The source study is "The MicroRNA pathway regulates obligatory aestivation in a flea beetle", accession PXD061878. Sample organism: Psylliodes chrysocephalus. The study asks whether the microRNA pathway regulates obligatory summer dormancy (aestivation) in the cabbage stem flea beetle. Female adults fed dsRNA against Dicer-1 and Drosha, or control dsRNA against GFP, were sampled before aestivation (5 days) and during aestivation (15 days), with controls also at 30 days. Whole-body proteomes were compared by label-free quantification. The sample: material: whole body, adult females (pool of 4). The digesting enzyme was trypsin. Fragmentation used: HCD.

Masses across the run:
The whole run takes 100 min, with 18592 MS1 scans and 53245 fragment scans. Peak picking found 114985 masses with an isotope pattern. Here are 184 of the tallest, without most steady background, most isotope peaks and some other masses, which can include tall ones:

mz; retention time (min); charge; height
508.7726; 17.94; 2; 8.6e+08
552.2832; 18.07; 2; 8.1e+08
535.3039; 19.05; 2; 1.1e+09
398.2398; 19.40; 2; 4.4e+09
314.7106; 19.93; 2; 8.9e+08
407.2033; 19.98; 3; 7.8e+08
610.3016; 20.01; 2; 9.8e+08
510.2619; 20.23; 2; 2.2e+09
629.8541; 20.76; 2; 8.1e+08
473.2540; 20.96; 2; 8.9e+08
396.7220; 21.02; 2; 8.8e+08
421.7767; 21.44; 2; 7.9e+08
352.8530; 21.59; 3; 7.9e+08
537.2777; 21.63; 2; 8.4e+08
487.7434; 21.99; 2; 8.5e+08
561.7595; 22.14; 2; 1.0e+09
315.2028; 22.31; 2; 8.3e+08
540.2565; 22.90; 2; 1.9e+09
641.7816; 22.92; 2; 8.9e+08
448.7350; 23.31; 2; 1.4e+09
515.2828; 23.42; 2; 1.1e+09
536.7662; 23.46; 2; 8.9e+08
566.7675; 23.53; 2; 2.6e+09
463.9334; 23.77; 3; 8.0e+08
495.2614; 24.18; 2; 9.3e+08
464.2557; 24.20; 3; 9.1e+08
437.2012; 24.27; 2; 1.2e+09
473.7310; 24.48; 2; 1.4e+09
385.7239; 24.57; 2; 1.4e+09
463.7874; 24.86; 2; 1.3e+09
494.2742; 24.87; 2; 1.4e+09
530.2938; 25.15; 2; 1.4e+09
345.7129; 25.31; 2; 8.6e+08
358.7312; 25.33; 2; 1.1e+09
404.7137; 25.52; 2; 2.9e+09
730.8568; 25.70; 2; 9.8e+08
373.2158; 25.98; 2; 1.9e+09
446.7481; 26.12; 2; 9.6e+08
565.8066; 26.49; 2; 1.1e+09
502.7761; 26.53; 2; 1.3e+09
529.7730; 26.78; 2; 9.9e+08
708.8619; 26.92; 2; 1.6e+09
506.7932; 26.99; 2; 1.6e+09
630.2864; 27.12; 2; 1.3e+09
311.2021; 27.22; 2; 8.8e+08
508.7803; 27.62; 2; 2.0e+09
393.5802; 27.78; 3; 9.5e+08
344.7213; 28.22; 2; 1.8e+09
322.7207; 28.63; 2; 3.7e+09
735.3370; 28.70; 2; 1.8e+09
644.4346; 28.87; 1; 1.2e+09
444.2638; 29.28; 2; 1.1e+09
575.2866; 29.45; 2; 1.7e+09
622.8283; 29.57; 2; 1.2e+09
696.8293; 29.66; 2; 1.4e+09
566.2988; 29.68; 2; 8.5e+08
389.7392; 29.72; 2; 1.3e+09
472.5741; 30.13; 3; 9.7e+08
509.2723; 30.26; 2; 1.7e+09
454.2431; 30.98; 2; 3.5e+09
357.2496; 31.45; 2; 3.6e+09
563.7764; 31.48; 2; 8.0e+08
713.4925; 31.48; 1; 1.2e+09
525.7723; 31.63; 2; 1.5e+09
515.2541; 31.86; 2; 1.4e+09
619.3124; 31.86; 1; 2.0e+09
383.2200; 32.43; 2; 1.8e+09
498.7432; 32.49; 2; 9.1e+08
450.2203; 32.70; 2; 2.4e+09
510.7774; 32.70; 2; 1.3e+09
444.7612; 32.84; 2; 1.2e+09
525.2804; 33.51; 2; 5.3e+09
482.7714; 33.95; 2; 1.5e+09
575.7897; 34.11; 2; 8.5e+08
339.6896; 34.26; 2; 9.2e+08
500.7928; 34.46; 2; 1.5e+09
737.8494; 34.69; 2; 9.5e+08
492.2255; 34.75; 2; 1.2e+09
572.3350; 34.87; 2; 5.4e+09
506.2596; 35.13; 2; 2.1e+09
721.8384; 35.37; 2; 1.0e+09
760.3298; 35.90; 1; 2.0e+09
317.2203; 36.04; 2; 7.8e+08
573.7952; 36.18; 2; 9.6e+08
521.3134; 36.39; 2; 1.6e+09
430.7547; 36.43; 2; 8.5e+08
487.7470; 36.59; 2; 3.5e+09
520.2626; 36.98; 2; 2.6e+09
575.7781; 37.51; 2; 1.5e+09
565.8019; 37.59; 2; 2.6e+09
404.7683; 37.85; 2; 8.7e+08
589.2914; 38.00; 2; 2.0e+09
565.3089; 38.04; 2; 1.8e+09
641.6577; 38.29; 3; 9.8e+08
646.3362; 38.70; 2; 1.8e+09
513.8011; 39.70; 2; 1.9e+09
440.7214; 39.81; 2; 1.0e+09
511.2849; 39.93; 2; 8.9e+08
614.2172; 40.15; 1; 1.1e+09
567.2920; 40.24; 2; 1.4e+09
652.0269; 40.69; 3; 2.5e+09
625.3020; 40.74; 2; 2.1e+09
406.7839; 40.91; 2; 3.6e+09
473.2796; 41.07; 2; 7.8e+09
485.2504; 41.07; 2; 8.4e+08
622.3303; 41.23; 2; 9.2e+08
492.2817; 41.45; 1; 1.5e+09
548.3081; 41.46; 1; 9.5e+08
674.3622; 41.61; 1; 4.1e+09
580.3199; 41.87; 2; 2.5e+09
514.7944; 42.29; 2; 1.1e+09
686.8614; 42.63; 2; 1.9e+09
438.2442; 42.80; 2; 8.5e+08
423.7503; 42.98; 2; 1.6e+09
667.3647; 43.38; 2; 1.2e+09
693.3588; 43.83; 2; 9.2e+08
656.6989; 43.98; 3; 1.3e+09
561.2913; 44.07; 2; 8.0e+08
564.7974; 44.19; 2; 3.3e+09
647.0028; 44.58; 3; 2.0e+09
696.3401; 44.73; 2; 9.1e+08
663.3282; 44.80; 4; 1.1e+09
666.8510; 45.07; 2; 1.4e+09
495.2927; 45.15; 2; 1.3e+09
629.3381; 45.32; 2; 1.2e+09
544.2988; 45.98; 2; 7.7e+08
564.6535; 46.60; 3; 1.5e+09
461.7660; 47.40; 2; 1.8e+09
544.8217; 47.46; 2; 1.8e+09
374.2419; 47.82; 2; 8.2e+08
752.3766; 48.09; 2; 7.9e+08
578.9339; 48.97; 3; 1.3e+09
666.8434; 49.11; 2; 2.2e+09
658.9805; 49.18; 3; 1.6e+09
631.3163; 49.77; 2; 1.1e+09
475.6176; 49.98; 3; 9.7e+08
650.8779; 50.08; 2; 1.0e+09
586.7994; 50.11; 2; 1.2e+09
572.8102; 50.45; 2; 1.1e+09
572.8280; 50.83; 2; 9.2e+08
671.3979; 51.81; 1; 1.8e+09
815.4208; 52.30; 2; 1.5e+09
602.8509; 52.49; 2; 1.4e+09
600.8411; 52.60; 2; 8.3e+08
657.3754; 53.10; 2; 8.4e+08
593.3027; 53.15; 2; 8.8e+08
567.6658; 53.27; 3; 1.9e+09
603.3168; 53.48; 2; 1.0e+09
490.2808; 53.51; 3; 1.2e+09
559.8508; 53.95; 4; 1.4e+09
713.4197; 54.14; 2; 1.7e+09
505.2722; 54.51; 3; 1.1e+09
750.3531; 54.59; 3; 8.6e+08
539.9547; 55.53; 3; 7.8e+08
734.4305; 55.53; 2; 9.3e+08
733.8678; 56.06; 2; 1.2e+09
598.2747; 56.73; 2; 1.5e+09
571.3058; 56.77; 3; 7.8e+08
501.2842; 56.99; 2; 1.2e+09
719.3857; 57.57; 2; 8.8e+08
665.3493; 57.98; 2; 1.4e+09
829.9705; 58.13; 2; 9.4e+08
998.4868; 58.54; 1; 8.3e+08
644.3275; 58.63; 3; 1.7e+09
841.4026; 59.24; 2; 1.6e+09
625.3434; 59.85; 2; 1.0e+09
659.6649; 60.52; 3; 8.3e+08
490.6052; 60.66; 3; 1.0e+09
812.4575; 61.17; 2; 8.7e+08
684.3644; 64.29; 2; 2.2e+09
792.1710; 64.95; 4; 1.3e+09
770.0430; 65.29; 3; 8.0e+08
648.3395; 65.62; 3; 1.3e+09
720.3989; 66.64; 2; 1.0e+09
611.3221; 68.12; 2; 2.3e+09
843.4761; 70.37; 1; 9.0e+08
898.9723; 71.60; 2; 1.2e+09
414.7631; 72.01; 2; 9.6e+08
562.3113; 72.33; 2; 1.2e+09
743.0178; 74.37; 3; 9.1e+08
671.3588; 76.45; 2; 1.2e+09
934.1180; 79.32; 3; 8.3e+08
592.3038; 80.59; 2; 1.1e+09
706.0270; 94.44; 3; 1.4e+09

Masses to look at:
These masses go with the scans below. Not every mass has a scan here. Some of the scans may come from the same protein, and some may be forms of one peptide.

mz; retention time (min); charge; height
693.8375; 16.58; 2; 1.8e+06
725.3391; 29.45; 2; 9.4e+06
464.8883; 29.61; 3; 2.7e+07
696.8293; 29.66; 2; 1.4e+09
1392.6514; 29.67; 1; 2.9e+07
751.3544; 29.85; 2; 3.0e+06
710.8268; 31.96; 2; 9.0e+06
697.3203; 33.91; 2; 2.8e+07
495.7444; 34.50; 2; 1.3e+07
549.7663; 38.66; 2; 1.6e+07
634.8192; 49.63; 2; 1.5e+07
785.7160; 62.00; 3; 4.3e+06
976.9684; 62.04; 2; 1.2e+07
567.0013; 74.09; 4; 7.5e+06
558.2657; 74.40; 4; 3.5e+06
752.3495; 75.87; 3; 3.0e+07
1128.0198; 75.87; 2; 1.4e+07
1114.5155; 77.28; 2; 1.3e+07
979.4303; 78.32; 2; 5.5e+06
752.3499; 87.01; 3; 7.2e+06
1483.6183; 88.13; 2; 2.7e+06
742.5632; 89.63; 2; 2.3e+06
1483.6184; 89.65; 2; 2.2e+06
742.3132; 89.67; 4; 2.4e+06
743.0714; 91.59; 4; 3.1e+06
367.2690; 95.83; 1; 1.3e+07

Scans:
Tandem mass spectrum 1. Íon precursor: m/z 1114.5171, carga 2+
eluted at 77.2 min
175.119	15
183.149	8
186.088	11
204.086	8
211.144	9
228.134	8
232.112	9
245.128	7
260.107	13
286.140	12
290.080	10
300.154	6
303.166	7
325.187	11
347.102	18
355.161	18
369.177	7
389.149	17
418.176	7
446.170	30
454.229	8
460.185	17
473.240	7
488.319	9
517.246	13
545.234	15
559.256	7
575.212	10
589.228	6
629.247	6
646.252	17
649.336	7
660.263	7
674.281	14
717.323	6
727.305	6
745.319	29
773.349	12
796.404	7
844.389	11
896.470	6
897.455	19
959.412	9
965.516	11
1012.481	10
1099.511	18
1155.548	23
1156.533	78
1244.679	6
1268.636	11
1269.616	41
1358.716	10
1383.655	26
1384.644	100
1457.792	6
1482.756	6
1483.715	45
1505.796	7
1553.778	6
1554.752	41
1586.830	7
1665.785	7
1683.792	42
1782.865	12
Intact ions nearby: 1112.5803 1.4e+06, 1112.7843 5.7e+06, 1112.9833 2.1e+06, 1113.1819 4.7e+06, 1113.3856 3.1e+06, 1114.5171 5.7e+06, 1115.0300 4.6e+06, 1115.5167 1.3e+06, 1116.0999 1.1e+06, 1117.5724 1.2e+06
Match: none found

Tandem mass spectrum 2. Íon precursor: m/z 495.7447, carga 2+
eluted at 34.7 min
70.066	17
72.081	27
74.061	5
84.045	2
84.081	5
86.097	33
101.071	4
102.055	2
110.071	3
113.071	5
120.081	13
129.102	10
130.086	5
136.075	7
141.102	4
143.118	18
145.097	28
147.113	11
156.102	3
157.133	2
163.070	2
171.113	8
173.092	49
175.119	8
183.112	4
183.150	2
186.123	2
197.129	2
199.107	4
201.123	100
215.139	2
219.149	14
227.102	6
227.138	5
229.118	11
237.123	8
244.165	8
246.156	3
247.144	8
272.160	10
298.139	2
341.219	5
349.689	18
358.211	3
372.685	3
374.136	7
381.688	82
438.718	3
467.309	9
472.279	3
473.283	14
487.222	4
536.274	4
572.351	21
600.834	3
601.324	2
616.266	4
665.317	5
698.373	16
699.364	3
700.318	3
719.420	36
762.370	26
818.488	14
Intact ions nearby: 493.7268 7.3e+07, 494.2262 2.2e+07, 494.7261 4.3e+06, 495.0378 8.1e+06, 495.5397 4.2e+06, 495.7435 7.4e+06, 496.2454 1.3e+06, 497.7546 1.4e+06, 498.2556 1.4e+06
Match: DIPEM(+15.99)IEK
Confidence: fairly high, 95%
Source protein: Uncharacterized protein (PSYICH_LOCUS2983, A0A9P0CMK9)
Fragment annotation: a2 201.123, y6++ 381.688, L/I immonium 86.097, y6 762.370, y6-CH4SO++ 349.689, P immonium 70.066, y6-CH4SO 698.373, y1 147.113, b2 229.118, y1-H2O 129.102, int. PEM(+15.99) 374.136, int. PE 227.102, K-NH3 immonium 84.081, y5 665.317, y1-NH3 130.086, int. PEM(+15.99)IE 616.266, int. PE-CO 199.107, y4 536.274, int. IPEM(+15.99) 487.222, y6-H2O++ 372.685, y4-CH4SO 472.279, E immonium 102.055, E-H2O immonium 84.045

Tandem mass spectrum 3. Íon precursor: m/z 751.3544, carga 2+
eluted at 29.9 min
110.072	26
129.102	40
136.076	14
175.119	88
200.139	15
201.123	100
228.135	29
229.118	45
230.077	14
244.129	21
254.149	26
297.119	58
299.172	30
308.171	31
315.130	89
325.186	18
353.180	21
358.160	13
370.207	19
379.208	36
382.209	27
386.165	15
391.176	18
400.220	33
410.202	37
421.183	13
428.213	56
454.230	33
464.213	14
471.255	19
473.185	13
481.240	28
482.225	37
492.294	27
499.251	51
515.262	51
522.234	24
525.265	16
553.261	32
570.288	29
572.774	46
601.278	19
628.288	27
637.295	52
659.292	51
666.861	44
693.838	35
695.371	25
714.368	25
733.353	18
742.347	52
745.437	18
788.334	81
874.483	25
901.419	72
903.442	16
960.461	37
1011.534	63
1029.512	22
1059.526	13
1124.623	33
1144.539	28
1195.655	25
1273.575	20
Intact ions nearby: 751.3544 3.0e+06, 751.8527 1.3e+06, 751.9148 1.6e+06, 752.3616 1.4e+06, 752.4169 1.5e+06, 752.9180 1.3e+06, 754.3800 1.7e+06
Match: DIEDKIEHTMDR
Confidence: high, 99%
Source protein: Uncharacterized protein (PSYICH_LOCUS2983, A0A9P0CMK9)
Fragment annotation: a2 201.123, y1 175.119, y6 788.334, y7 901.419, y10++ 637.295, precursor-H2O++ 742.347, y5 659.292, y8++ 515.262, y9++ 572.774, b2 229.118, b8-NH3++ 482.225, y11++ 693.838, y9 1144.539, int. IEHT 481.240, y10-H2O++ 628.288, H immonium 110.072, b6 714.368, y4 522.234, y8 1029.512, int. DK 244.129, y10 1273.575, b5 601.278, y3 421.183, b3 358.160, b4 473.185

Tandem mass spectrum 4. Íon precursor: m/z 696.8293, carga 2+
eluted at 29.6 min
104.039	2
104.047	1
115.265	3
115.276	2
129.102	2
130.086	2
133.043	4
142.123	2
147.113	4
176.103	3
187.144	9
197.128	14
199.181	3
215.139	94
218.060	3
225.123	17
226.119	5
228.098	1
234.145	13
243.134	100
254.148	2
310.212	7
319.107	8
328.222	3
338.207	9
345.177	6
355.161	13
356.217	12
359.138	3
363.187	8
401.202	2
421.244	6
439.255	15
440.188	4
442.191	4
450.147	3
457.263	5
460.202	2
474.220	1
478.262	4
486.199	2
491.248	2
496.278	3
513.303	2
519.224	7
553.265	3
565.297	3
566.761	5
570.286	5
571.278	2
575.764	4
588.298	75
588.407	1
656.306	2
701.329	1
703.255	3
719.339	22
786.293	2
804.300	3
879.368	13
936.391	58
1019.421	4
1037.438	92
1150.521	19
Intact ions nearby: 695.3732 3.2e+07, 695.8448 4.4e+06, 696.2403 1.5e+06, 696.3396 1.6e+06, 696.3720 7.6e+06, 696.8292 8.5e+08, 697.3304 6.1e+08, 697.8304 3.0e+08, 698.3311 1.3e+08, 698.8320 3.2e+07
Match: ELITGC(+57.02)MPQESK
Confidence: high, 99%
Source protein: Uncharacterized protein (PSYICH_LOCUS2983, A0A9P0CMK9)
Fragment annotation: b2 243.134, a2 215.139, y9 1037.438, y5 588.298, y8 936.391, y6 719.339, y10 1150.521, b2-H2O 225.123, b4-H2O 439.255, int. PQE 355.161, y2 234.145, y7 879.368, b3 356.217, b3-H2O 338.207, y3 363.187, int. TGC(+57.02) 319.107, y9++ 519.224, y3-H2O 345.177, y5-H2O 570.286, int. PQ 226.119, y10-H2O++ 566.761, b4 457.263, y10++ 575.764, int. PQES 442.191, y9-H2O 1019.421, y7++ 440.188, y1 147.113, C(cam) immonium 133.043, int. TGC(+57.02)M 450.147, int. GC(+57.02) 218.060, a3 328.222, b5-H2O 496.278, b6-H2O 656.306, y4 491.248, int. MPQE 486.199, y1-NH3 130.086, y1-H2O 129.102, y6-H2O 701.329, y4-NH3 474.220

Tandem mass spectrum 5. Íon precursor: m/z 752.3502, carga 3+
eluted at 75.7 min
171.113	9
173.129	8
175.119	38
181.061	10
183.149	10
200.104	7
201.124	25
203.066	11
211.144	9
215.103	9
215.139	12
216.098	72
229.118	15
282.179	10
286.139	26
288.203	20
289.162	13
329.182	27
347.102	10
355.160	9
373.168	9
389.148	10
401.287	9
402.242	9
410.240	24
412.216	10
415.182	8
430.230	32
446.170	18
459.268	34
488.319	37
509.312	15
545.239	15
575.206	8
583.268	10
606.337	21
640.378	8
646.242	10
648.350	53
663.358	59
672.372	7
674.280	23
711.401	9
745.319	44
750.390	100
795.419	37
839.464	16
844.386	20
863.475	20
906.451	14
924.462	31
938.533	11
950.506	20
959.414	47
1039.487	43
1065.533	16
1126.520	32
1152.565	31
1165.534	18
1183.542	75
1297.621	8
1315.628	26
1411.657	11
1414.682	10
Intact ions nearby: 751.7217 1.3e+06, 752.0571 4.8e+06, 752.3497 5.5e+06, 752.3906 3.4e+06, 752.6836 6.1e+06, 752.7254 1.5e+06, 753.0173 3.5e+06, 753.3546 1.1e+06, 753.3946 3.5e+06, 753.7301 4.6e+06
Match: VGEC(+57.02)VEAVDLGSDT(+27.99)FC(+57.02)SLIR
Confidence: fairly high, 90%
Source protein: Uncharacterized protein (PSYICH_LOCUS2983, A0A9P0CMK9)
Fragment annotation: y10 1183.542, y5 648.350, b9 959.414, b7 745.319, y8 1039.487, y1 175.119, y4 488.319, y6 795.419, y9 1126.520, y7 924.462, b3 286.139, int. SL 201.124, b6 674.280, y2 288.203, b8 844.386, b4 446.170, y10-H2O 1165.534, b5 545.239, int. VE 229.118, y7-H2O 906.451, y12 1411.657, int. SD 203.066, int. GEC(+57.02) 347.102, int. EC(+57.02)V 389.148, y10-H2O++ 583.268, int. VD 215.103, y3 401.287, int. AV 171.113, int. EAVD 415.182, int. SL-CO 173.129

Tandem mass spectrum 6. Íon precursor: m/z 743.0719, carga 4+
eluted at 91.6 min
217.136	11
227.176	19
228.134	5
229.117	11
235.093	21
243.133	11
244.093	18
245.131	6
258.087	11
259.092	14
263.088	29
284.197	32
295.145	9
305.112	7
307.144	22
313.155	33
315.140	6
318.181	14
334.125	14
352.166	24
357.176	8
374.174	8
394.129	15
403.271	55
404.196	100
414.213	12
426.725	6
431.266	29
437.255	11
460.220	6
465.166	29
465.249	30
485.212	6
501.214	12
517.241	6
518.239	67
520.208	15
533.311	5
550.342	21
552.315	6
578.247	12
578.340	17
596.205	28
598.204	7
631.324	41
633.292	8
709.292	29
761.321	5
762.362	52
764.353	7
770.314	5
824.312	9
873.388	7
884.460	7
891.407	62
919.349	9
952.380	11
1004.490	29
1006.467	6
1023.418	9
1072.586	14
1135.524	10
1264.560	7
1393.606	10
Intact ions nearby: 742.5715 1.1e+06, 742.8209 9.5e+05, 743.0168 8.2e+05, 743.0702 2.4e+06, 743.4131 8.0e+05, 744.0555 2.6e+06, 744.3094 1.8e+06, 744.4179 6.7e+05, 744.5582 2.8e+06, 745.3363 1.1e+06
Match: MMMAMIDQAC(+57.02)SSTVEEM(+15.99)LEMLNPC(+57.02)K picked at isotope +3
Confidence: fairly high, 90%
Source protein: Uncharacterized protein (PSYICH_LOCUS2983, A0A9P0CMK9)
Fragment annotation: y3 404.196, y4 518.239, y7 891.407, y6 762.362, y5 631.324, b6 709.292, b4 465.166, b2 263.088, y8 1004.490, b5 596.205, y2 307.144, a2 235.093, int. DQ 244.093, b3 394.129, int. MMA 334.125, int. EE 259.092, y4-NH3 501.214, int. LE 243.133, int. ID 229.117, int. MI-CO 217.136, b8 952.380, b7 824.312, b9 1023.418, int. LEM 374.174, int. IDQ 357.176, y7-H2O 873.388, int. MI 245.131, int. LN 228.134

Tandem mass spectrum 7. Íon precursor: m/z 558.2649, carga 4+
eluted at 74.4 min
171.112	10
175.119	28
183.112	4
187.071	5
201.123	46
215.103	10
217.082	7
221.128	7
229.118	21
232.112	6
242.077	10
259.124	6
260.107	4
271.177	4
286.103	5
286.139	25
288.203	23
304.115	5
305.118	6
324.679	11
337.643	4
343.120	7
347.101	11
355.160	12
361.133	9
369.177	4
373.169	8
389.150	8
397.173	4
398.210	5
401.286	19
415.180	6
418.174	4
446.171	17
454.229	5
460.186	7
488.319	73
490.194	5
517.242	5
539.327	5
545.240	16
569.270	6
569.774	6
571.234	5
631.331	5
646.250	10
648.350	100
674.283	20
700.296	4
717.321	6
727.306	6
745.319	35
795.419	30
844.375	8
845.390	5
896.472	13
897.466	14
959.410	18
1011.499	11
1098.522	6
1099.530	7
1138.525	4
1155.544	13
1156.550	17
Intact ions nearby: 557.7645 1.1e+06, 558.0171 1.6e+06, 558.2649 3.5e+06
Match: VGEC(+57.02)VEAVDLGSDTFC(+57.02)SLIR picked at isotope +3
Confidence: high, 99%
Source protein: Uncharacterized protein (PSYICH_LOCUS2983, A0A9P0CMK9)
Fragment annotation: y5 648.350, y4 488.319, int. SL 201.123, b7 745.319, y6 795.419, y1 175.119, b3 286.139, y2 288.203, int. VE 229.118, b6 674.283, y3 401.286, b9 959.410, y10 M+1 1156.550, b4 446.171, b5 545.240, y7 896.472, y10 1155.544, int. GEC(+57.02) 347.101, y8 1011.499, y5++ 324.679, int. VD 215.103, int. AV 171.112, int. GSDT 361.133, int. EC(+57.02)V 389.150, int. DLGS 373.169, int. DT 217.082, int. C(+57.02)VEA 460.186, y9 M+1 1099.530, y10-H2O++ M+1 569.774, int. C(+57.02)V-CO 232.112, b7-H2O 727.306, a7 717.321, y10-H2O++ 569.270, int. EAVD 415.180, y9 1098.522, y5-NH3 631.331, int. GE 187.071, a5 517.242, y6++ 398.210, int. SDT-H2O 286.103, int. SDT 304.115, int. C(+57.02)V 260.107, a4 418.174, y10-NH3 1138.525, y2-NH3 271.177, int. SL-H2O 183.112

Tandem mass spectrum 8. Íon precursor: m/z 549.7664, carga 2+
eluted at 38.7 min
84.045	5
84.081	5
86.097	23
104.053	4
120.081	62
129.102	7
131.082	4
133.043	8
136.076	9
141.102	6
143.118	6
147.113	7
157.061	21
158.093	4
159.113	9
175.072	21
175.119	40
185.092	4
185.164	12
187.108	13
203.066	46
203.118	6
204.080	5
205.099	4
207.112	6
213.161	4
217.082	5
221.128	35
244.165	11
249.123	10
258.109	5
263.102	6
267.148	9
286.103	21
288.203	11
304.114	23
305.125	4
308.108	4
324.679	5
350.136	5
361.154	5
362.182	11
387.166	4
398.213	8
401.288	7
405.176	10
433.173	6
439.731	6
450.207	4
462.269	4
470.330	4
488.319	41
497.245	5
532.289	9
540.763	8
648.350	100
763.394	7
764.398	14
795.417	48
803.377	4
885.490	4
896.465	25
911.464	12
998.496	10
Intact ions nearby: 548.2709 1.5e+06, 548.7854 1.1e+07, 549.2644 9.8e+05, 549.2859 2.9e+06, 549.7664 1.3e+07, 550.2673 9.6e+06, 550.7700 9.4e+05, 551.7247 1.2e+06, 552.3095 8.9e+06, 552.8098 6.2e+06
Against scan 5, the neutral mass is about 1156.51 Da lighter. Shared peaks include scan 5's y1, y2, y3, y4, y5 and y6.
Match: SDTFC(+57.02)SLIR
Confidence: high, 99%
Source protein: Uncharacterized protein (PSYICH_LOCUS2983, A0A9P0CMK9)
Fragment annotation: y5 648.350, F immonium 120.081, y6 795.417, b2 203.066, y4 488.319, y1 175.119, int. TF-CO 221.128, y7 896.465, L/I immonium 86.097, b3 304.114, b3-H2O 286.103, a2 175.072, y2 288.203, int. TF 249.123, y6++ 398.213, C(cam) immonium 133.043, precursor-H2O++ 540.763, y3 401.288, b4-H2O 433.173, y7-H2O++ 439.731, int. C(+57.02)SL 361.154, int. DT 217.082, y5++ 324.679, y8-H2O++ 497.245, y1-NH3 158.093, int. FC(+57.02) 308.108

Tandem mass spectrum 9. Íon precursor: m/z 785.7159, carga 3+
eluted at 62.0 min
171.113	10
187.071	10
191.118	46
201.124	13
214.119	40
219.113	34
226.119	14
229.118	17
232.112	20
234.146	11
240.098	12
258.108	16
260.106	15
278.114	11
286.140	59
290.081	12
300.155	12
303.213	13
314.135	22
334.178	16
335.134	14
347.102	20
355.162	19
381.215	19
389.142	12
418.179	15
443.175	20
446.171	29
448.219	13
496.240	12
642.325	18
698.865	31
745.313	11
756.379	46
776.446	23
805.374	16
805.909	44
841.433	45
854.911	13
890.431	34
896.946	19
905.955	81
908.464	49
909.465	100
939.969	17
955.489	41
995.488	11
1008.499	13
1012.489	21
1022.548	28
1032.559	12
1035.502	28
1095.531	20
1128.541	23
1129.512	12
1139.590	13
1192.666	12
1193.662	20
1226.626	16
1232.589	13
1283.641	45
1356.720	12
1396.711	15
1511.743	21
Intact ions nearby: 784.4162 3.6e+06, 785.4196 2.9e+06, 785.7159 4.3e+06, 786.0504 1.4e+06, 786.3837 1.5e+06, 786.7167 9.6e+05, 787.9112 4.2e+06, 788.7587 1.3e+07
Against scan 5, the neutral mass is about 100.10 Da heavier. Recurring here: scan 5's b3, b4 and b7. Shifted by that mass: scan 5's y8 to 1139.590 (y9 here), y9 to 1226.626 (y10 here), y10 to 1283.641 (y11 here), y12 to 1511.743 (y13 here).
Match: VGEC(+57.02)VEAVDLGSDTFC(+57.02)SLIRK
Confidence: high, 99%
Source protein: Uncharacterized protein (PSYICH_LOCUS2983, A0A9P0CMK9)
Fragment annotation: y16++ 905.955, b3 286.140, y13++ 756.379, y15++ 841.433, y11 1283.641, y14++ 805.909, y17++ 955.489, y12++ 698.865, b4 446.171, y18++ 1035.502, y6 776.446, y20++ 1128.541, y13 1511.743, int. GEC(+57.02) 347.102, int. C(+57.02)V-CO 232.112, y16-H2O++ 896.946, y11++ 642.325, int. VE 229.118, y10 1226.626, y12 1396.711, int. C(+57.02)V 260.106, a4 418.179, y2 303.213, y9 1139.590, int. SL 201.124, int. EC(+57.02) 290.081, int. VEA 300.155, b11 1129.512, b7 745.313, int. GE 187.071, int. AV 171.113

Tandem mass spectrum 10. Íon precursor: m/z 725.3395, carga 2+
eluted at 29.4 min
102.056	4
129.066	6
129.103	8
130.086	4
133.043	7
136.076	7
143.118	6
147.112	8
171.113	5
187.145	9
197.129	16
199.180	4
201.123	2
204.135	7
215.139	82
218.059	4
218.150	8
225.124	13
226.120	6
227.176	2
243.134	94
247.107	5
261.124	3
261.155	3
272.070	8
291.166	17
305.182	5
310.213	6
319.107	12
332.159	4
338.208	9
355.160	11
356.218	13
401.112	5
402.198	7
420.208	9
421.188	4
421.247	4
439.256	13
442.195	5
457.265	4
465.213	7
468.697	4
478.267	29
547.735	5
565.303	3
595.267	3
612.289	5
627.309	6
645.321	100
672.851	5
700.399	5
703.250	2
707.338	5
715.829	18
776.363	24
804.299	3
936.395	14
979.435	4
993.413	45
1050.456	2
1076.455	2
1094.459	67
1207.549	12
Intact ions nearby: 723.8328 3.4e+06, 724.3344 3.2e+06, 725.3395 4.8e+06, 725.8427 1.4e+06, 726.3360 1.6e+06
Match: ELITGC(+57.02)MPQE(+57.02)SK
Confidence: very low, 25%
Source protein: Uncharacterized protein (PSYICH_LOCUS2983, A0A9P0CMK9), if the peptide is right
Fragment annotation: y5 645.321, b2 243.134, a2 215.139, y9 1094.459, y8 993.413, y6 776.363, y7 936.395, b2-H2O 225.124, b4-H2O 439.256, b3 356.218, y10 1207.549, int. TGC(+57.02) 319.107, y3 420.208, b3-H2O 338.208, y1-H2O 129.103, y1 147.112, y3-H2O 402.198, C(cam) immonium 133.043, y5-H2O 627.309, int. PQ 226.120, y9++ 547.735, b4 457.265, y7++ 468.697, int. GC(+57.02) 218.059, int. LI-CO 199.180, y1-NH3 130.086, a1 102.056, y10-H2O++ 595.267, y9-H2O 1076.455, int. LI 227.176

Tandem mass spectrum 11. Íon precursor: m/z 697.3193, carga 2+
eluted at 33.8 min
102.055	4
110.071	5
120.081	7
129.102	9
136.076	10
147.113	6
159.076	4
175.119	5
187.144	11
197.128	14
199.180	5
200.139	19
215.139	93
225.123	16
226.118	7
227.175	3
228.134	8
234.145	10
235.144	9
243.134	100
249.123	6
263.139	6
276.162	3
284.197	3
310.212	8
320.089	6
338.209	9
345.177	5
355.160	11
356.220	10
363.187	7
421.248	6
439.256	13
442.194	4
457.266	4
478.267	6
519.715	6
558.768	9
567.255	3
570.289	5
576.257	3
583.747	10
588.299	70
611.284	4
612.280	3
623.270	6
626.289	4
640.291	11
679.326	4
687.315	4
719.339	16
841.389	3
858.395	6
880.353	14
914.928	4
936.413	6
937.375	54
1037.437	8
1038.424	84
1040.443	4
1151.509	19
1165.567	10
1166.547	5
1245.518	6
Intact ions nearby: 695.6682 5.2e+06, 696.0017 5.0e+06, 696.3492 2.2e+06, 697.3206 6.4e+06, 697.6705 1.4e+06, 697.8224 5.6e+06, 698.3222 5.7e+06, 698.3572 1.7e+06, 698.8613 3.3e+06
Match: no peptide assigned

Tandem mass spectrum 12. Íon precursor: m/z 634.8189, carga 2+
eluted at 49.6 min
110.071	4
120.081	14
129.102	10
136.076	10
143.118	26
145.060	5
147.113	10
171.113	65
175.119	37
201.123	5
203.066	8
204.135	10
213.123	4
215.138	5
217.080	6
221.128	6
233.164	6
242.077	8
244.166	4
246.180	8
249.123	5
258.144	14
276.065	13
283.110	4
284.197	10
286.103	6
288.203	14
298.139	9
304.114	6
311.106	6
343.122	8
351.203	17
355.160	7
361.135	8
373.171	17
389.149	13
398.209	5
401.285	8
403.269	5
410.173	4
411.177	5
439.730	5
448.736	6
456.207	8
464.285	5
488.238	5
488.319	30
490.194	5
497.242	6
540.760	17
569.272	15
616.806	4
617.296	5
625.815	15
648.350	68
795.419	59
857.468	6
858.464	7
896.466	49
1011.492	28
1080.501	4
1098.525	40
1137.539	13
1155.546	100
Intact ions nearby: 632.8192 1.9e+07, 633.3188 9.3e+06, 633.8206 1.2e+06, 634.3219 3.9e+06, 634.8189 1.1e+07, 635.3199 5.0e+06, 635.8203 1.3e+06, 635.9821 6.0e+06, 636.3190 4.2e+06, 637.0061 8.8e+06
Match: LGSDTFC(+57.02)SLIR
Confidence: low, 50%
Also possible: IGSDTFC(+57.02)SLIR (low, 50%)
These differ only by I and L, which have the same mass.
Source protein: Uncharacterized protein (PSYICH_LOCUS2983, A0A9P0CMK9)
Fragment annotation (top candidate): y10 1155.546, y5 648.350, b2 171.113, y6 795.419, y7 896.466, y9 1098.525, y1 175.119, y4 488.319, y8 1011.492, a2 143.118, b4 373.171, y9-H2O++ 540.760, y10-H2O++ 569.272, precursor-H2O++ 625.815, F immonium 120.081, y2 288.203, b3 258.144, y10-H2O 1137.539, y3 401.285, int. GSDT 361.135, int. SD 203.066, b5-H2O 456.207, b4-H2O 355.160, int. DT 217.080, int. TF-CO 221.128, int. SDT 304.114, y7++ 448.736, int. SDT-H2O 286.103, y8-H2O++ 497.242, int. SL 201.123, int. GS 145.060, y6++ 398.209, int. TF 249.123, y7-H2O++ 439.730

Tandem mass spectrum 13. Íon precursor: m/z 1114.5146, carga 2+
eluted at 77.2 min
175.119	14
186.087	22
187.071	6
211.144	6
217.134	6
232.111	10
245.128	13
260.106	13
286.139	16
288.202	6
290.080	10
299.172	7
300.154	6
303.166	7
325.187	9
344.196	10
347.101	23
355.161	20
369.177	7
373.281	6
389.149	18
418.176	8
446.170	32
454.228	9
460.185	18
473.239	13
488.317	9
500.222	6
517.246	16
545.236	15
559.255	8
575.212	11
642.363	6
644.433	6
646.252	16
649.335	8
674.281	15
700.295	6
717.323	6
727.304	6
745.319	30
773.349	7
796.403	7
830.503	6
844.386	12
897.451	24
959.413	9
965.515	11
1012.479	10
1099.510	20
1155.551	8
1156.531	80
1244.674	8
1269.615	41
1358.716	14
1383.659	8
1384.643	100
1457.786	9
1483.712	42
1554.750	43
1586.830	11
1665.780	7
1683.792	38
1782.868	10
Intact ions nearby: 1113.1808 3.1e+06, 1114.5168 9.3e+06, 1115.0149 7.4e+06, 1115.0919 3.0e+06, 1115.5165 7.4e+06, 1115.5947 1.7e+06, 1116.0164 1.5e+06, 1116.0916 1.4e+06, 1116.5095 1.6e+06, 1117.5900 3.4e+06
Match: unidentified

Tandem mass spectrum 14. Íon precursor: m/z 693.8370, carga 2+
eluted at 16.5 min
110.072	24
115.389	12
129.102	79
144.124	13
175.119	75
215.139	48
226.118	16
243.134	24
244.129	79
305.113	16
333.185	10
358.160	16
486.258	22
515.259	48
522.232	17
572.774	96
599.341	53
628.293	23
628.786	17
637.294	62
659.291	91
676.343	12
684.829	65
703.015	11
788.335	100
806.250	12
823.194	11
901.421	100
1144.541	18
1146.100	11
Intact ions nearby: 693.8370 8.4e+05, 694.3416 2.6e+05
Against scan 3, the neutral mass is about 115.03 Da lighter. The peaks in common include scan 3's y4, y5, y6, y7, y8++, y9, y9++ and y10++. Shifted by that mass: that scan's b4 to 358.160 (b3 here), b6 to 599.341 (b5 here).
Match: IEDKIEHTMDR
Confidence: high, 99%
Source protein: Uncharacterized protein (PSYICH_LOCUS2983, A0A9P0CMK9)
Fragment annotation: y7 901.421, y6 788.335, y9++ 572.774, y5 659.291, int. DK 244.129, y1 175.119, precursor-H2O++ 684.829, y10++ 637.294, b5 599.341, a2 215.139, y8++ 515.259, b2 243.134, H immonium 110.072, y10-H2O++ 628.293, b4 486.258, y9 1144.541, y4 522.232, y10-NH3++ 628.786, b3 358.160

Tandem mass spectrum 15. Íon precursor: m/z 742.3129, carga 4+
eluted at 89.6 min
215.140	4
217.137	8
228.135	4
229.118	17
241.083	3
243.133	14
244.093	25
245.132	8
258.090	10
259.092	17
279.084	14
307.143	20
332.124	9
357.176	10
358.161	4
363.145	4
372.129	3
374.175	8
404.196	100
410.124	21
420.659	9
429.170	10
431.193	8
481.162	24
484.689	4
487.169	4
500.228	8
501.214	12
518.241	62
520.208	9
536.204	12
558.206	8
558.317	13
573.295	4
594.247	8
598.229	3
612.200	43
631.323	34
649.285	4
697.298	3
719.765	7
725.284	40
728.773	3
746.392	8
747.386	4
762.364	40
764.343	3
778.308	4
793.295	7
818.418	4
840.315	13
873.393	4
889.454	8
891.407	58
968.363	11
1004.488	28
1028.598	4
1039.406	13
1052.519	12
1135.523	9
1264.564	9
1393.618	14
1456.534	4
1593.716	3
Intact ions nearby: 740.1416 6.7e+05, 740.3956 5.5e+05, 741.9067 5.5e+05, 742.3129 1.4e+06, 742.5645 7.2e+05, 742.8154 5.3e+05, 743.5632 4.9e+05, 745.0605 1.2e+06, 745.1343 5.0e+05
Match: M(+15.99)MMAMIDQAC(+57.02)SSTVEEMLEMLNPC(+57.02)K
Confidence: fairly high, 85%
Also possible: MM(+15.99)MAMIDQAC(+57.02)SSTVEEMLEMLNPC(+57.02)K (very low, 15%)
The site of the modification is ambiguous.
Source protein: Uncharacterized protein (PSYICH_LOCUS2983, A0A9P0CMK9)
Fragment annotation (top candidate): y3 404.196, y4 518.241, y7 891.407, b5 612.200, y6 762.364, b6 725.284, y5 631.323, y8 1004.488, int. DQ 244.093, b4 481.162, b3 410.124, y2 307.143, int. ID 229.118, int. EE 259.092, int. LE 243.133, y11 1393.618, b2 279.084, b7 840.315, b9 1039.406, y4-NH3 501.214, b8 968.363, int. PC(+57.02) 258.090, int. IDQ 357.176, y9 1135.523, y10 1264.564, int. AMID 431.193, int. EML 374.175, int. MI 245.132, y4-H2O 500.228, int. MI-CO 217.137, int. LN 228.135, int. VEE 358.161, int. LE-CO 215.140, y7-H2O 873.393, b13-H2O 1456.534, int. EE-H2O 241.083, y13 1593.716

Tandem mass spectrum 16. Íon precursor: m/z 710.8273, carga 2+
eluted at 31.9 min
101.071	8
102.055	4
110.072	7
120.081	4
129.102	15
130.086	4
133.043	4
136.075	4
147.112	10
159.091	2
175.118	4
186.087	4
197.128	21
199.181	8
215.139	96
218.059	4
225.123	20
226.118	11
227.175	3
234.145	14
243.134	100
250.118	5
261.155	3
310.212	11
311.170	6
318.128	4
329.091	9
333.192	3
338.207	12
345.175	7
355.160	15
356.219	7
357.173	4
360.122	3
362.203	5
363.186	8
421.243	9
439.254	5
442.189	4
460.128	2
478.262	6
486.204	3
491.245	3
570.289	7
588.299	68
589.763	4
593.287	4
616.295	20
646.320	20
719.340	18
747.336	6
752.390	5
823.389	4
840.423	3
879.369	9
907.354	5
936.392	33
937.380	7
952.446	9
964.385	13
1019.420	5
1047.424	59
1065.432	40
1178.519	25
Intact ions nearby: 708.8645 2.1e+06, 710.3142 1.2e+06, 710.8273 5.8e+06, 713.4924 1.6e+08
Compared with scan 4, this peptide measures about 28.00 Da heavier. Shared peaks include scan 4's y1, y2, y3, y4, y5, y6, y7 and y8. Shifted by that mass, divided by the ion's charge: scan 4's y9 to 1065.432, y10 to 1178.519, y10++ to 589.763.
Match: ELIT(+27.99)GC(+57.02)MPQESK
Confidence: low, 60%
Source protein: Uncharacterized protein (PSYICH_LOCUS2983, A0A9P0CMK9), if the peptide is right
Fragment annotation: b2 243.134, a2 215.139, y5 588.299, y9-H2O 1047.424, y9 1065.432, y8 936.392, y10 1178.519, b2-H2O 225.123, y6 719.340, y1-H2O 129.102, int. PQE 355.160, y2 234.145, b3-H2O 338.207, int. PQ 226.118, y1 147.112, y7 879.369, Q immonium 101.071, y3 363.186, int. LI-CO 199.181, y3-H2O 345.175, y5-H2O 570.289, b3 356.219, y1-NH3 130.086, int. GC(+57.02) 218.059, y10++ 589.763, C(cam) immonium 133.043, a1 102.055, int. MPQE 486.204, y4 491.245, int. LI 227.175

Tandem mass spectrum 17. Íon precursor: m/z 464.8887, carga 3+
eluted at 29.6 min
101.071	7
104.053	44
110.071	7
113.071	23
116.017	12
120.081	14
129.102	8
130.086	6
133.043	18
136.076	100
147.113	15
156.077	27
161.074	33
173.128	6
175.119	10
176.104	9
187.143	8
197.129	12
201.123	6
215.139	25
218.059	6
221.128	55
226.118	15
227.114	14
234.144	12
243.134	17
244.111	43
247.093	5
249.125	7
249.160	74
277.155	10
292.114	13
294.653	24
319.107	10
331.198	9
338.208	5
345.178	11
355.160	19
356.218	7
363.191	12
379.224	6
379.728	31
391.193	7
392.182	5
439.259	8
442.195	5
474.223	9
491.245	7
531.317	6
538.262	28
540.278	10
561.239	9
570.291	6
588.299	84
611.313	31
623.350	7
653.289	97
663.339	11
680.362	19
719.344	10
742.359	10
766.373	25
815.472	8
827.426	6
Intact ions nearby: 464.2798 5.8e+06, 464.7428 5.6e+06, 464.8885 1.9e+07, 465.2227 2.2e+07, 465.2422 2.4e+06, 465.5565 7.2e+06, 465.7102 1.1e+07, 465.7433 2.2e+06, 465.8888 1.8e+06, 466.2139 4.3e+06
Same neutral mass as scan 4, at another charge and at about the same time. Shared peaks include that scan's b2, b3, y1, y2, y3, y4, y5 and y6.
Match: ELITGC(+57.02)MPQESK
Confidence: high, 99%
Source protein: Uncharacterized protein (PSYICH_LOCUS2983, A0A9P0CMK9)
Fragment annotation: y5 588.299, M immonium 104.053, a2 215.139, y5++ 294.653, int. PQE 355.160, C(cam) immonium 133.043, b2 243.134, y1 147.113, y2 234.144, y3 363.191, y3-H2O 345.178, int. TGC(+57.02) 319.107, y6 719.344, y4-NH3 474.223, b4-H2O 439.259, y1-H2O 129.102, b3 356.218, Q immonium 101.071, y4 491.245, y1-NH3 130.086, y5-H2O 570.291, b3-H2O 338.208, int. PQES 442.195

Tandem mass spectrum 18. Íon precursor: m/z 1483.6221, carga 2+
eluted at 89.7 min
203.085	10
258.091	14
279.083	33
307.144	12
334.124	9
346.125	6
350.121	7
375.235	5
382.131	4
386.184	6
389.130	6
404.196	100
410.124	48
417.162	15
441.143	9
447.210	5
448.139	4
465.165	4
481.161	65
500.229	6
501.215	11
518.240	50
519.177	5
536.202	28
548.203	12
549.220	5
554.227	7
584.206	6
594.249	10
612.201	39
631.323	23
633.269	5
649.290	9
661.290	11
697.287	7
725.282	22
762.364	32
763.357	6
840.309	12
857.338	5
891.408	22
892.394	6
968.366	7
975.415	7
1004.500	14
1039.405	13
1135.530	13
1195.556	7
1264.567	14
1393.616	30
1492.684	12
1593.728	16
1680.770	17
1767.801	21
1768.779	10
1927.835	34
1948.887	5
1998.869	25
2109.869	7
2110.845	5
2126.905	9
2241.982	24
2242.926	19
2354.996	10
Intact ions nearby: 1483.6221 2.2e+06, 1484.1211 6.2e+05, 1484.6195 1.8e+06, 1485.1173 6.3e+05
The same neutral mass as scan 15, at another charge and at about the same time. Recurring here: that scan's y5, y6, y7, y8, y9, y10, y11 and y13.
Match: M(+15.99)MMAMIDQAC(+57.02)SSTVEEMLEMLNPC(+57.02)K
Confidence: medium, 70%
Also possible: MM(+15.99)MAMIDQAC(+57.02)SSTVEEMLEMLNPC(+57.02)K (very low, 25%)
The site of the modification is ambiguous.
Source protein: Uncharacterized protein (PSYICH_LOCUS2983, A0A9P0CMK9)
Fragment annotation (top candidate): y3 404.196, b4 481.161, y4 518.240, b3 410.124, b5 612.201, y16 1927.835, b2 279.083, y6 762.364, y11 1393.616, y17 1998.869, y19 2241.982, y5 631.323, y7 891.408, b6 725.282, y15 1767.801, y14 1680.770, y13 1593.728, b4-CH4SO 417.162, y10 1264.567, int. PC(+57.02) 258.091, y8 1004.500, y9 1135.530, b9 1039.405, y2 307.144, b5-CH4SO 548.203, y12 1492.684, b7 840.309, y4-NH3 501.215, b6-CH4SO 661.290, int. MA 203.085, y18 2126.905, int. MMA 334.124, a6 697.287, y18-NH3 2109.869, b8 968.366, b9-CH4SO 975.415, a5 584.206, y3-H2O 386.184, y4-H2O 500.229, b3-CH4SO 346.125, int. MAMI 447.210, int. MMAM 465.165, a3 382.131

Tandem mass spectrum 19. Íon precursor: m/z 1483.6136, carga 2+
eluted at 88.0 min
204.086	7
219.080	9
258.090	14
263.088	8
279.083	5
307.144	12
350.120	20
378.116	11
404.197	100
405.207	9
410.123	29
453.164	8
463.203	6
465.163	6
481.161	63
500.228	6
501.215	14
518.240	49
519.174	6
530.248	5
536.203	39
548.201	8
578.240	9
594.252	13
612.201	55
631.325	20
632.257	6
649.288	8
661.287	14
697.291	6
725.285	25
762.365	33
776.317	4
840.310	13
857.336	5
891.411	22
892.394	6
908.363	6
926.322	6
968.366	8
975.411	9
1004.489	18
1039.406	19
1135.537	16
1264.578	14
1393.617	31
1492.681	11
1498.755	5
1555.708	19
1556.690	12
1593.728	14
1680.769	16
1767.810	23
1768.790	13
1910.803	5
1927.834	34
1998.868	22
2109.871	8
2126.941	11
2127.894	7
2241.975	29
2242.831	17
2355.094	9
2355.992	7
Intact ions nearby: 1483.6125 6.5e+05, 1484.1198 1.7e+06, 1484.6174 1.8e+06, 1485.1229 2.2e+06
The same neutral mass as scan 15, at another charge, but 2 min earlier. Shared peaks include scan 15's y5, y6, y7, y8, y9, y10, y11 and y13.
Match: M(+15.99)MMAMIDQAC(+57.02)SSTVEEMLEMLNPC(+57.02)K
Confidence: low, 60%
Also possible: MM(+15.99)MAMIDQAC(+57.02)SSTVEEMLEMLNPC(+57.02)K (very low, 25%); MMM(+15.99)AMIDQAC(+57.02)SSTVEEMLEMLNPC(+57.02)K (very low, 15%)
The site of the modification is ambiguous.
Source protein: Uncharacterized protein (PSYICH_LOCUS2983, A0A9P0CMK9)
Fragment annotation (top candidate): y3 404.197, b4 481.161, b5 612.201, y4 518.240, y16 1927.834, y6 762.365, y11 1393.617, y19 2241.975, b3 410.123, b6 725.285, y15 1767.810, y7 891.411, y17 1998.868, y5 631.325, b9 1039.406, y8 1004.489, y9 1135.537, y14 1680.769, y10 1264.578, y13 1593.728, y4-NH3 501.215, int. PC(+57.02) 258.090, b6-CH4SO 661.287, b7 840.310, y2 307.144, y18 2126.941, y12 1492.681, b9-CH4SO 975.411, b8 968.366, int. MM 263.088, b5-CH4SO 548.201, a4 453.164, y18-NH3 2109.871, a6 697.291, int. MMAM 465.163, y4-H2O 500.228, b2 279.083, y16-NH3 1910.803, b7-CH4SO 776.317

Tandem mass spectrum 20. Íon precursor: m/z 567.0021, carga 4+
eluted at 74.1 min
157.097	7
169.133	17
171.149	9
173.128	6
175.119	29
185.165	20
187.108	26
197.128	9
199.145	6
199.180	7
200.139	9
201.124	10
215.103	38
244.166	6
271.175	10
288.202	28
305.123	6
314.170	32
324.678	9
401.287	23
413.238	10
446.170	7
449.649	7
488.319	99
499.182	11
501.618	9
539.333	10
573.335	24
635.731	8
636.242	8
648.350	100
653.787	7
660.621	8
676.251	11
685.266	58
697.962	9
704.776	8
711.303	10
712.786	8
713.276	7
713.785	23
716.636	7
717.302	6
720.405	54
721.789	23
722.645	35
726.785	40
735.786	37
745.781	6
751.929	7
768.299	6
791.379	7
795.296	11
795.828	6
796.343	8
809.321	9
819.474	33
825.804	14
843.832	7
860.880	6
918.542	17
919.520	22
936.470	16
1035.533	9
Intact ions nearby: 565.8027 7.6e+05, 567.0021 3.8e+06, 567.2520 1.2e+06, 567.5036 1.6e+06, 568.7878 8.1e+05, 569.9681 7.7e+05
Compared with scan 5, the neutral mass is about 9.95 Da heavier. The peaks in common include that scan's b4, y1, y2, y3, y4 and y5.
Match: VGEC(+57.02)VEAVDLGSDTFC(+57.02)SLIR with a calcium ion in place of two protons (+37.947 Da); the site is not settled
Confidence: fairly high, 90%
Source protein: Uncharacterized protein (PSYICH_LOCUS2983, A0A9P0CMK9)
Fragment annotation: y5 648.350, y4 488.319, y1 175.119, y2 288.202, y3 401.287, y12++ 711.303, y2-NH3 271.175, y5++ 324.678, b4 446.170, b2 157.097, y11++ 653.787, y15++ 860.880

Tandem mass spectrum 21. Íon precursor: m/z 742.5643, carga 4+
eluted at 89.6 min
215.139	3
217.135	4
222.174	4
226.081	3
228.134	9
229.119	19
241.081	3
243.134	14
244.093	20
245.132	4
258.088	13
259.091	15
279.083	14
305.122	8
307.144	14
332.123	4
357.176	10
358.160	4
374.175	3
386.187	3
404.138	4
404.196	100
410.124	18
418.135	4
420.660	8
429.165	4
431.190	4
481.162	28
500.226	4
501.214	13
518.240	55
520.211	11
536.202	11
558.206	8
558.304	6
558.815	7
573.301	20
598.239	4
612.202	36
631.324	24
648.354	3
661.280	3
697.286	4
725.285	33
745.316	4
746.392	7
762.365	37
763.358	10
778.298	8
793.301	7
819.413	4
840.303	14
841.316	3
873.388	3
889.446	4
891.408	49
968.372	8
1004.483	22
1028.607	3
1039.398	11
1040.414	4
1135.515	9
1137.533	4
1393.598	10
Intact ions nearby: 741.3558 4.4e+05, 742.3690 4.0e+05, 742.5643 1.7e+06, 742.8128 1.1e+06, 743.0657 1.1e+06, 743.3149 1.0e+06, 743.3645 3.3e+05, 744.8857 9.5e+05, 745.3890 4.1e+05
Match: M(+15.99)MMAMIDQAC(+57.02)SSTVEEMLEMLNPC(+57.02)K picked at isotope +1
Confidence: medium, 75%
Also possible: MM(+15.99)MAMIDQAC(+57.02)SSTVEEMLEMLNPC(+57.02)K picked at isotope +1 (very low, 25%)
The site of the modification is ambiguous.
Source protein: Uncharacterized protein (PSYICH_LOCUS2983, A0A9P0CMK9)
Fragment annotation (top candidate): y3 404.196, y4 518.240, y7 891.408, y6 762.365, b5 612.202, b6 725.285, b4 481.162, y5 631.324, y8 1004.483, int. DQ 244.093, int. ID 229.119, b3 410.124, int. EE 259.091, int. LE 243.134, y2 307.144, b2 279.083, y4-NH3 501.214, int. PC(+57.02) 258.088, int. IDQ 357.176, int. LN 228.134, b8 968.372, y4-H2O 500.226, int. VEE 358.160, int. MI-CO 217.135, int. MI 245.132, a6 697.286, int. LE-CO 215.139, int. EE-H2O 241.081, y3-H2O 386.187, int. EML 374.175

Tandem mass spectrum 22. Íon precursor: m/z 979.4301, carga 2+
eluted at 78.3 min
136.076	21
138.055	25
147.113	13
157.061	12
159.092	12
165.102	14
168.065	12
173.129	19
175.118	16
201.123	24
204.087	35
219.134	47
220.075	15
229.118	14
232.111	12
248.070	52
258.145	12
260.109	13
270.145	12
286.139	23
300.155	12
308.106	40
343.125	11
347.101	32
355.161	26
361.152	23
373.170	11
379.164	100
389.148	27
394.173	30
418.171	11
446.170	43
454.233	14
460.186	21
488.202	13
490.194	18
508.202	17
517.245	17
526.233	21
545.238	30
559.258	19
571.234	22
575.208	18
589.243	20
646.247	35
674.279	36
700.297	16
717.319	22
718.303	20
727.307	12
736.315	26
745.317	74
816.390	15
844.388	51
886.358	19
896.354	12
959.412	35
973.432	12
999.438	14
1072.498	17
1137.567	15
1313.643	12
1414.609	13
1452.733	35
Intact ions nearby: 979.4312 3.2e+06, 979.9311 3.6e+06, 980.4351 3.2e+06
Against scan 9, the neutral mass is about 397.28 Da lighter. Shared peaks include that scan's b3, b4 and b7. Shifted by that mass: that scan's y6 to 379.164 (y3 here), y11 to 886.358 (y8 here), y12 to 999.438 (y9 here).
Match: VGEC(+57.02)VEAVDLGSDTFC(+57.02)SL
Confidence: high, 99%
Source protein: Uncharacterized protein (PSYICH_LOCUS2983, A0A9P0CMK9)
Fragment annotation: y3 379.164, b7 745.317, b8 844.388, y2 219.134, b4 446.170, b6 674.279, b9 959.412, int. GEC(+57.02) 347.101, b5 545.238, int. EC(+57.02)V 389.148, y2-H2O 201.123, y3-H2O 361.152, b3 286.139, a7 717.319, int. C(+57.02)VEA 460.186, y4 526.233, y8 886.358, a5 517.245, b10 1072.498, a8 816.390, y9 999.438, b14-H2O 1414.609, a3 258.145, int. VEA 300.155, b7-H2O 727.307, int. DLGS 373.170

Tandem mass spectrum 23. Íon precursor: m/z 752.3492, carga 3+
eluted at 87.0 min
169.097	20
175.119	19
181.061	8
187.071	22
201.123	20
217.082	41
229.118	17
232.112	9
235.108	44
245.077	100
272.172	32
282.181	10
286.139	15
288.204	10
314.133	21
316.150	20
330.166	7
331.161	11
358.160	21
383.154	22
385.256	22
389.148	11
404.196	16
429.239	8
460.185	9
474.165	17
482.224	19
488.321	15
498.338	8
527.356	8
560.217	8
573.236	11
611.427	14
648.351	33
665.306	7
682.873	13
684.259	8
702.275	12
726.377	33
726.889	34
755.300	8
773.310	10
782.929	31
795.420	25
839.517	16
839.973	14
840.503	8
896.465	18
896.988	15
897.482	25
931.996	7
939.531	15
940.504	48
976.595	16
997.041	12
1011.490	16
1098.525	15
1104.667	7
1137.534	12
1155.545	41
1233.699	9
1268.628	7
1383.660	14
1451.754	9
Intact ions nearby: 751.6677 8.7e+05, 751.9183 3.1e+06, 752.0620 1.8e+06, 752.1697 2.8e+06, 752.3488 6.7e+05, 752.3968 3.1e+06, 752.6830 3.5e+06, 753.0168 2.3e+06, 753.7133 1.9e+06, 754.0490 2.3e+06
The same precursor as scan 5, but 11 min later. A modification may sit on another residue here, which would move the fragments between the two sites. Shared peaks include that scan's y1, y2, y4, y5 and y6.
Match: (+27.99)-VGEC(+57.02)VEAVDLGSDTFC(+57.02)SLIR
Confidence: medium, 80%
Source protein: Uncharacterized protein (PSYICH_LOCUS2983, A0A9P0CMK9), if the peptide is right
Fragment annotation: y10 1155.545, y5 648.351, y6 795.420, b3 314.133, y1 175.119, y7 896.465, b4 474.165, y8 1011.490, a3 286.139, y9 1098.525, y4 488.321, y12 1383.660, b6 702.275, y10-H2O 1137.534, b5 573.236, int. EC(+57.02)V 389.148, y2 288.204, b7 773.310, int. C(+57.02)VEA 460.185, b7-H2O 755.300, b6-H2O 684.259, y11 1268.628

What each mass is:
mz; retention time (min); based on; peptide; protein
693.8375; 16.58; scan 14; IEDKIEHTMDR; Uncharacterized protein (A0A9P0CMK9)
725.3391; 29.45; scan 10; ELITGC(+57.02)MPQE(+57.02)SK (only a guess); Uncharacterized protein (A0A9P0CMK9), if the peptide is right
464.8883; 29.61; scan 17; ELITGC(+57.02)MPQESK; Uncharacterized protein (A0A9P0CMK9)
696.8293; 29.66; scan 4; ELITGC(+57.02)MPQESK; Uncharacterized protein (A0A9P0CMK9)
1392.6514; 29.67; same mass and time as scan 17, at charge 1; ELITGC(+57.02)MPQESK; Uncharacterized protein (A0A9P0CMK9)
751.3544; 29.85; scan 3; DIEDKIEHTMDR; Uncharacterized protein (A0A9P0CMK9)
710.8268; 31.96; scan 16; ELIT(+27.99)GC(+57.02)MPQESK (uncertain); Uncharacterized protein (A0A9P0CMK9), if the peptide is right
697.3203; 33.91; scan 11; unknown; -
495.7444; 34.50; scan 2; DIPEM(+15.99)IEK; Uncharacterized protein (A0A9P0CMK9)
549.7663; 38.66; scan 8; SDTFC(+57.02)SLIR; Uncharacterized protein (A0A9P0CMK9)
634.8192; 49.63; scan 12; LGSDTFC(+57.02)SLIR (I or L uncertain); Uncharacterized protein (A0A9P0CMK9)
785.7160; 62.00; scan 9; VGEC(+57.02)VEAVDLGSDTFC(+57.02)SLIRK; Uncharacterized protein (A0A9P0CMK9)
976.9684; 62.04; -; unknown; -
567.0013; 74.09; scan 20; VGEC(+57.02)VEAVDLGSDTFC(+57.02)SLIR with a calcium ion in place of two protons (+37.947 Da); the site is not settled; Uncharacterized protein (A0A9P0CMK9)
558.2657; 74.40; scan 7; VGEC(+57.02)VEAVDLGSDTFC(+57.02)SLIR picked at isotope +3; Uncharacterized protein (A0A9P0CMK9)
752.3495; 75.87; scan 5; VGEC(+57.02)VEAVDLGSDT(+27.99)FC(+57.02)SLIR; Uncharacterized protein (A0A9P0CMK9)
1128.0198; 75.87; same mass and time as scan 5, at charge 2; VGEC(+57.02)VEAVDLGSDT(+27.99)FC(+57.02)SLIR; Uncharacterized protein (A0A9P0CMK9)
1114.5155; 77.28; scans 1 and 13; unknown; -
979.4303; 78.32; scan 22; VGEC(+57.02)VEAVDLGSDTFC(+57.02)SL; Uncharacterized protein (A0A9P0CMK9)
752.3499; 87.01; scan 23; (+27.99)-VGEC(+57.02)VEAVDLGSDTFC(+57.02)SLIR (uncertain); Uncharacterized protein (A0A9P0CMK9), if the peptide is right
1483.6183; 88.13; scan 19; M(+15.99)MMAMIDQAC(+57.02)SSTVEEMLEMLNPC(+57.02)K (site uncertain); Uncharacterized protein (A0A9P0CMK9)
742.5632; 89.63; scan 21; M(+15.99)MMAMIDQAC(+57.02)SSTVEEMLEMLNPC(+57.02)K picked at isotope +1 (site uncertain); Uncharacterized protein (A0A9P0CMK9)
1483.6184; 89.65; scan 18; M(+15.99)MMAMIDQAC(+57.02)SSTVEEMLEMLNPC(+57.02)K (site uncertain); Uncharacterized protein (A0A9P0CMK9)
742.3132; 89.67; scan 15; M(+15.99)MMAMIDQAC(+57.02)SSTVEEMLEMLNPC(+57.02)K (site uncertain); Uncharacterized protein (A0A9P0CMK9)
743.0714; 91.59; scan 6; MMMAMIDQAC(+57.02)SSTVEEM(+15.99)LEMLNPC(+57.02)K picked at isotope +3; Uncharacterized protein (A0A9P0CMK9)
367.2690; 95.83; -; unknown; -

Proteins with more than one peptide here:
- Scans 2, 3, 4, 5, 6, 7, 8, 9, 12, 14, 15, 17, 18, 19, 20, 21 and 22: 10 peptides of Uncharacterized protein (PSYICH_LOCUS2983, A0A9P0CMK9). These scans cover residues 63-95 and 106-150 of its 230 residues. Scans 10, 16 and 23 may belong here too.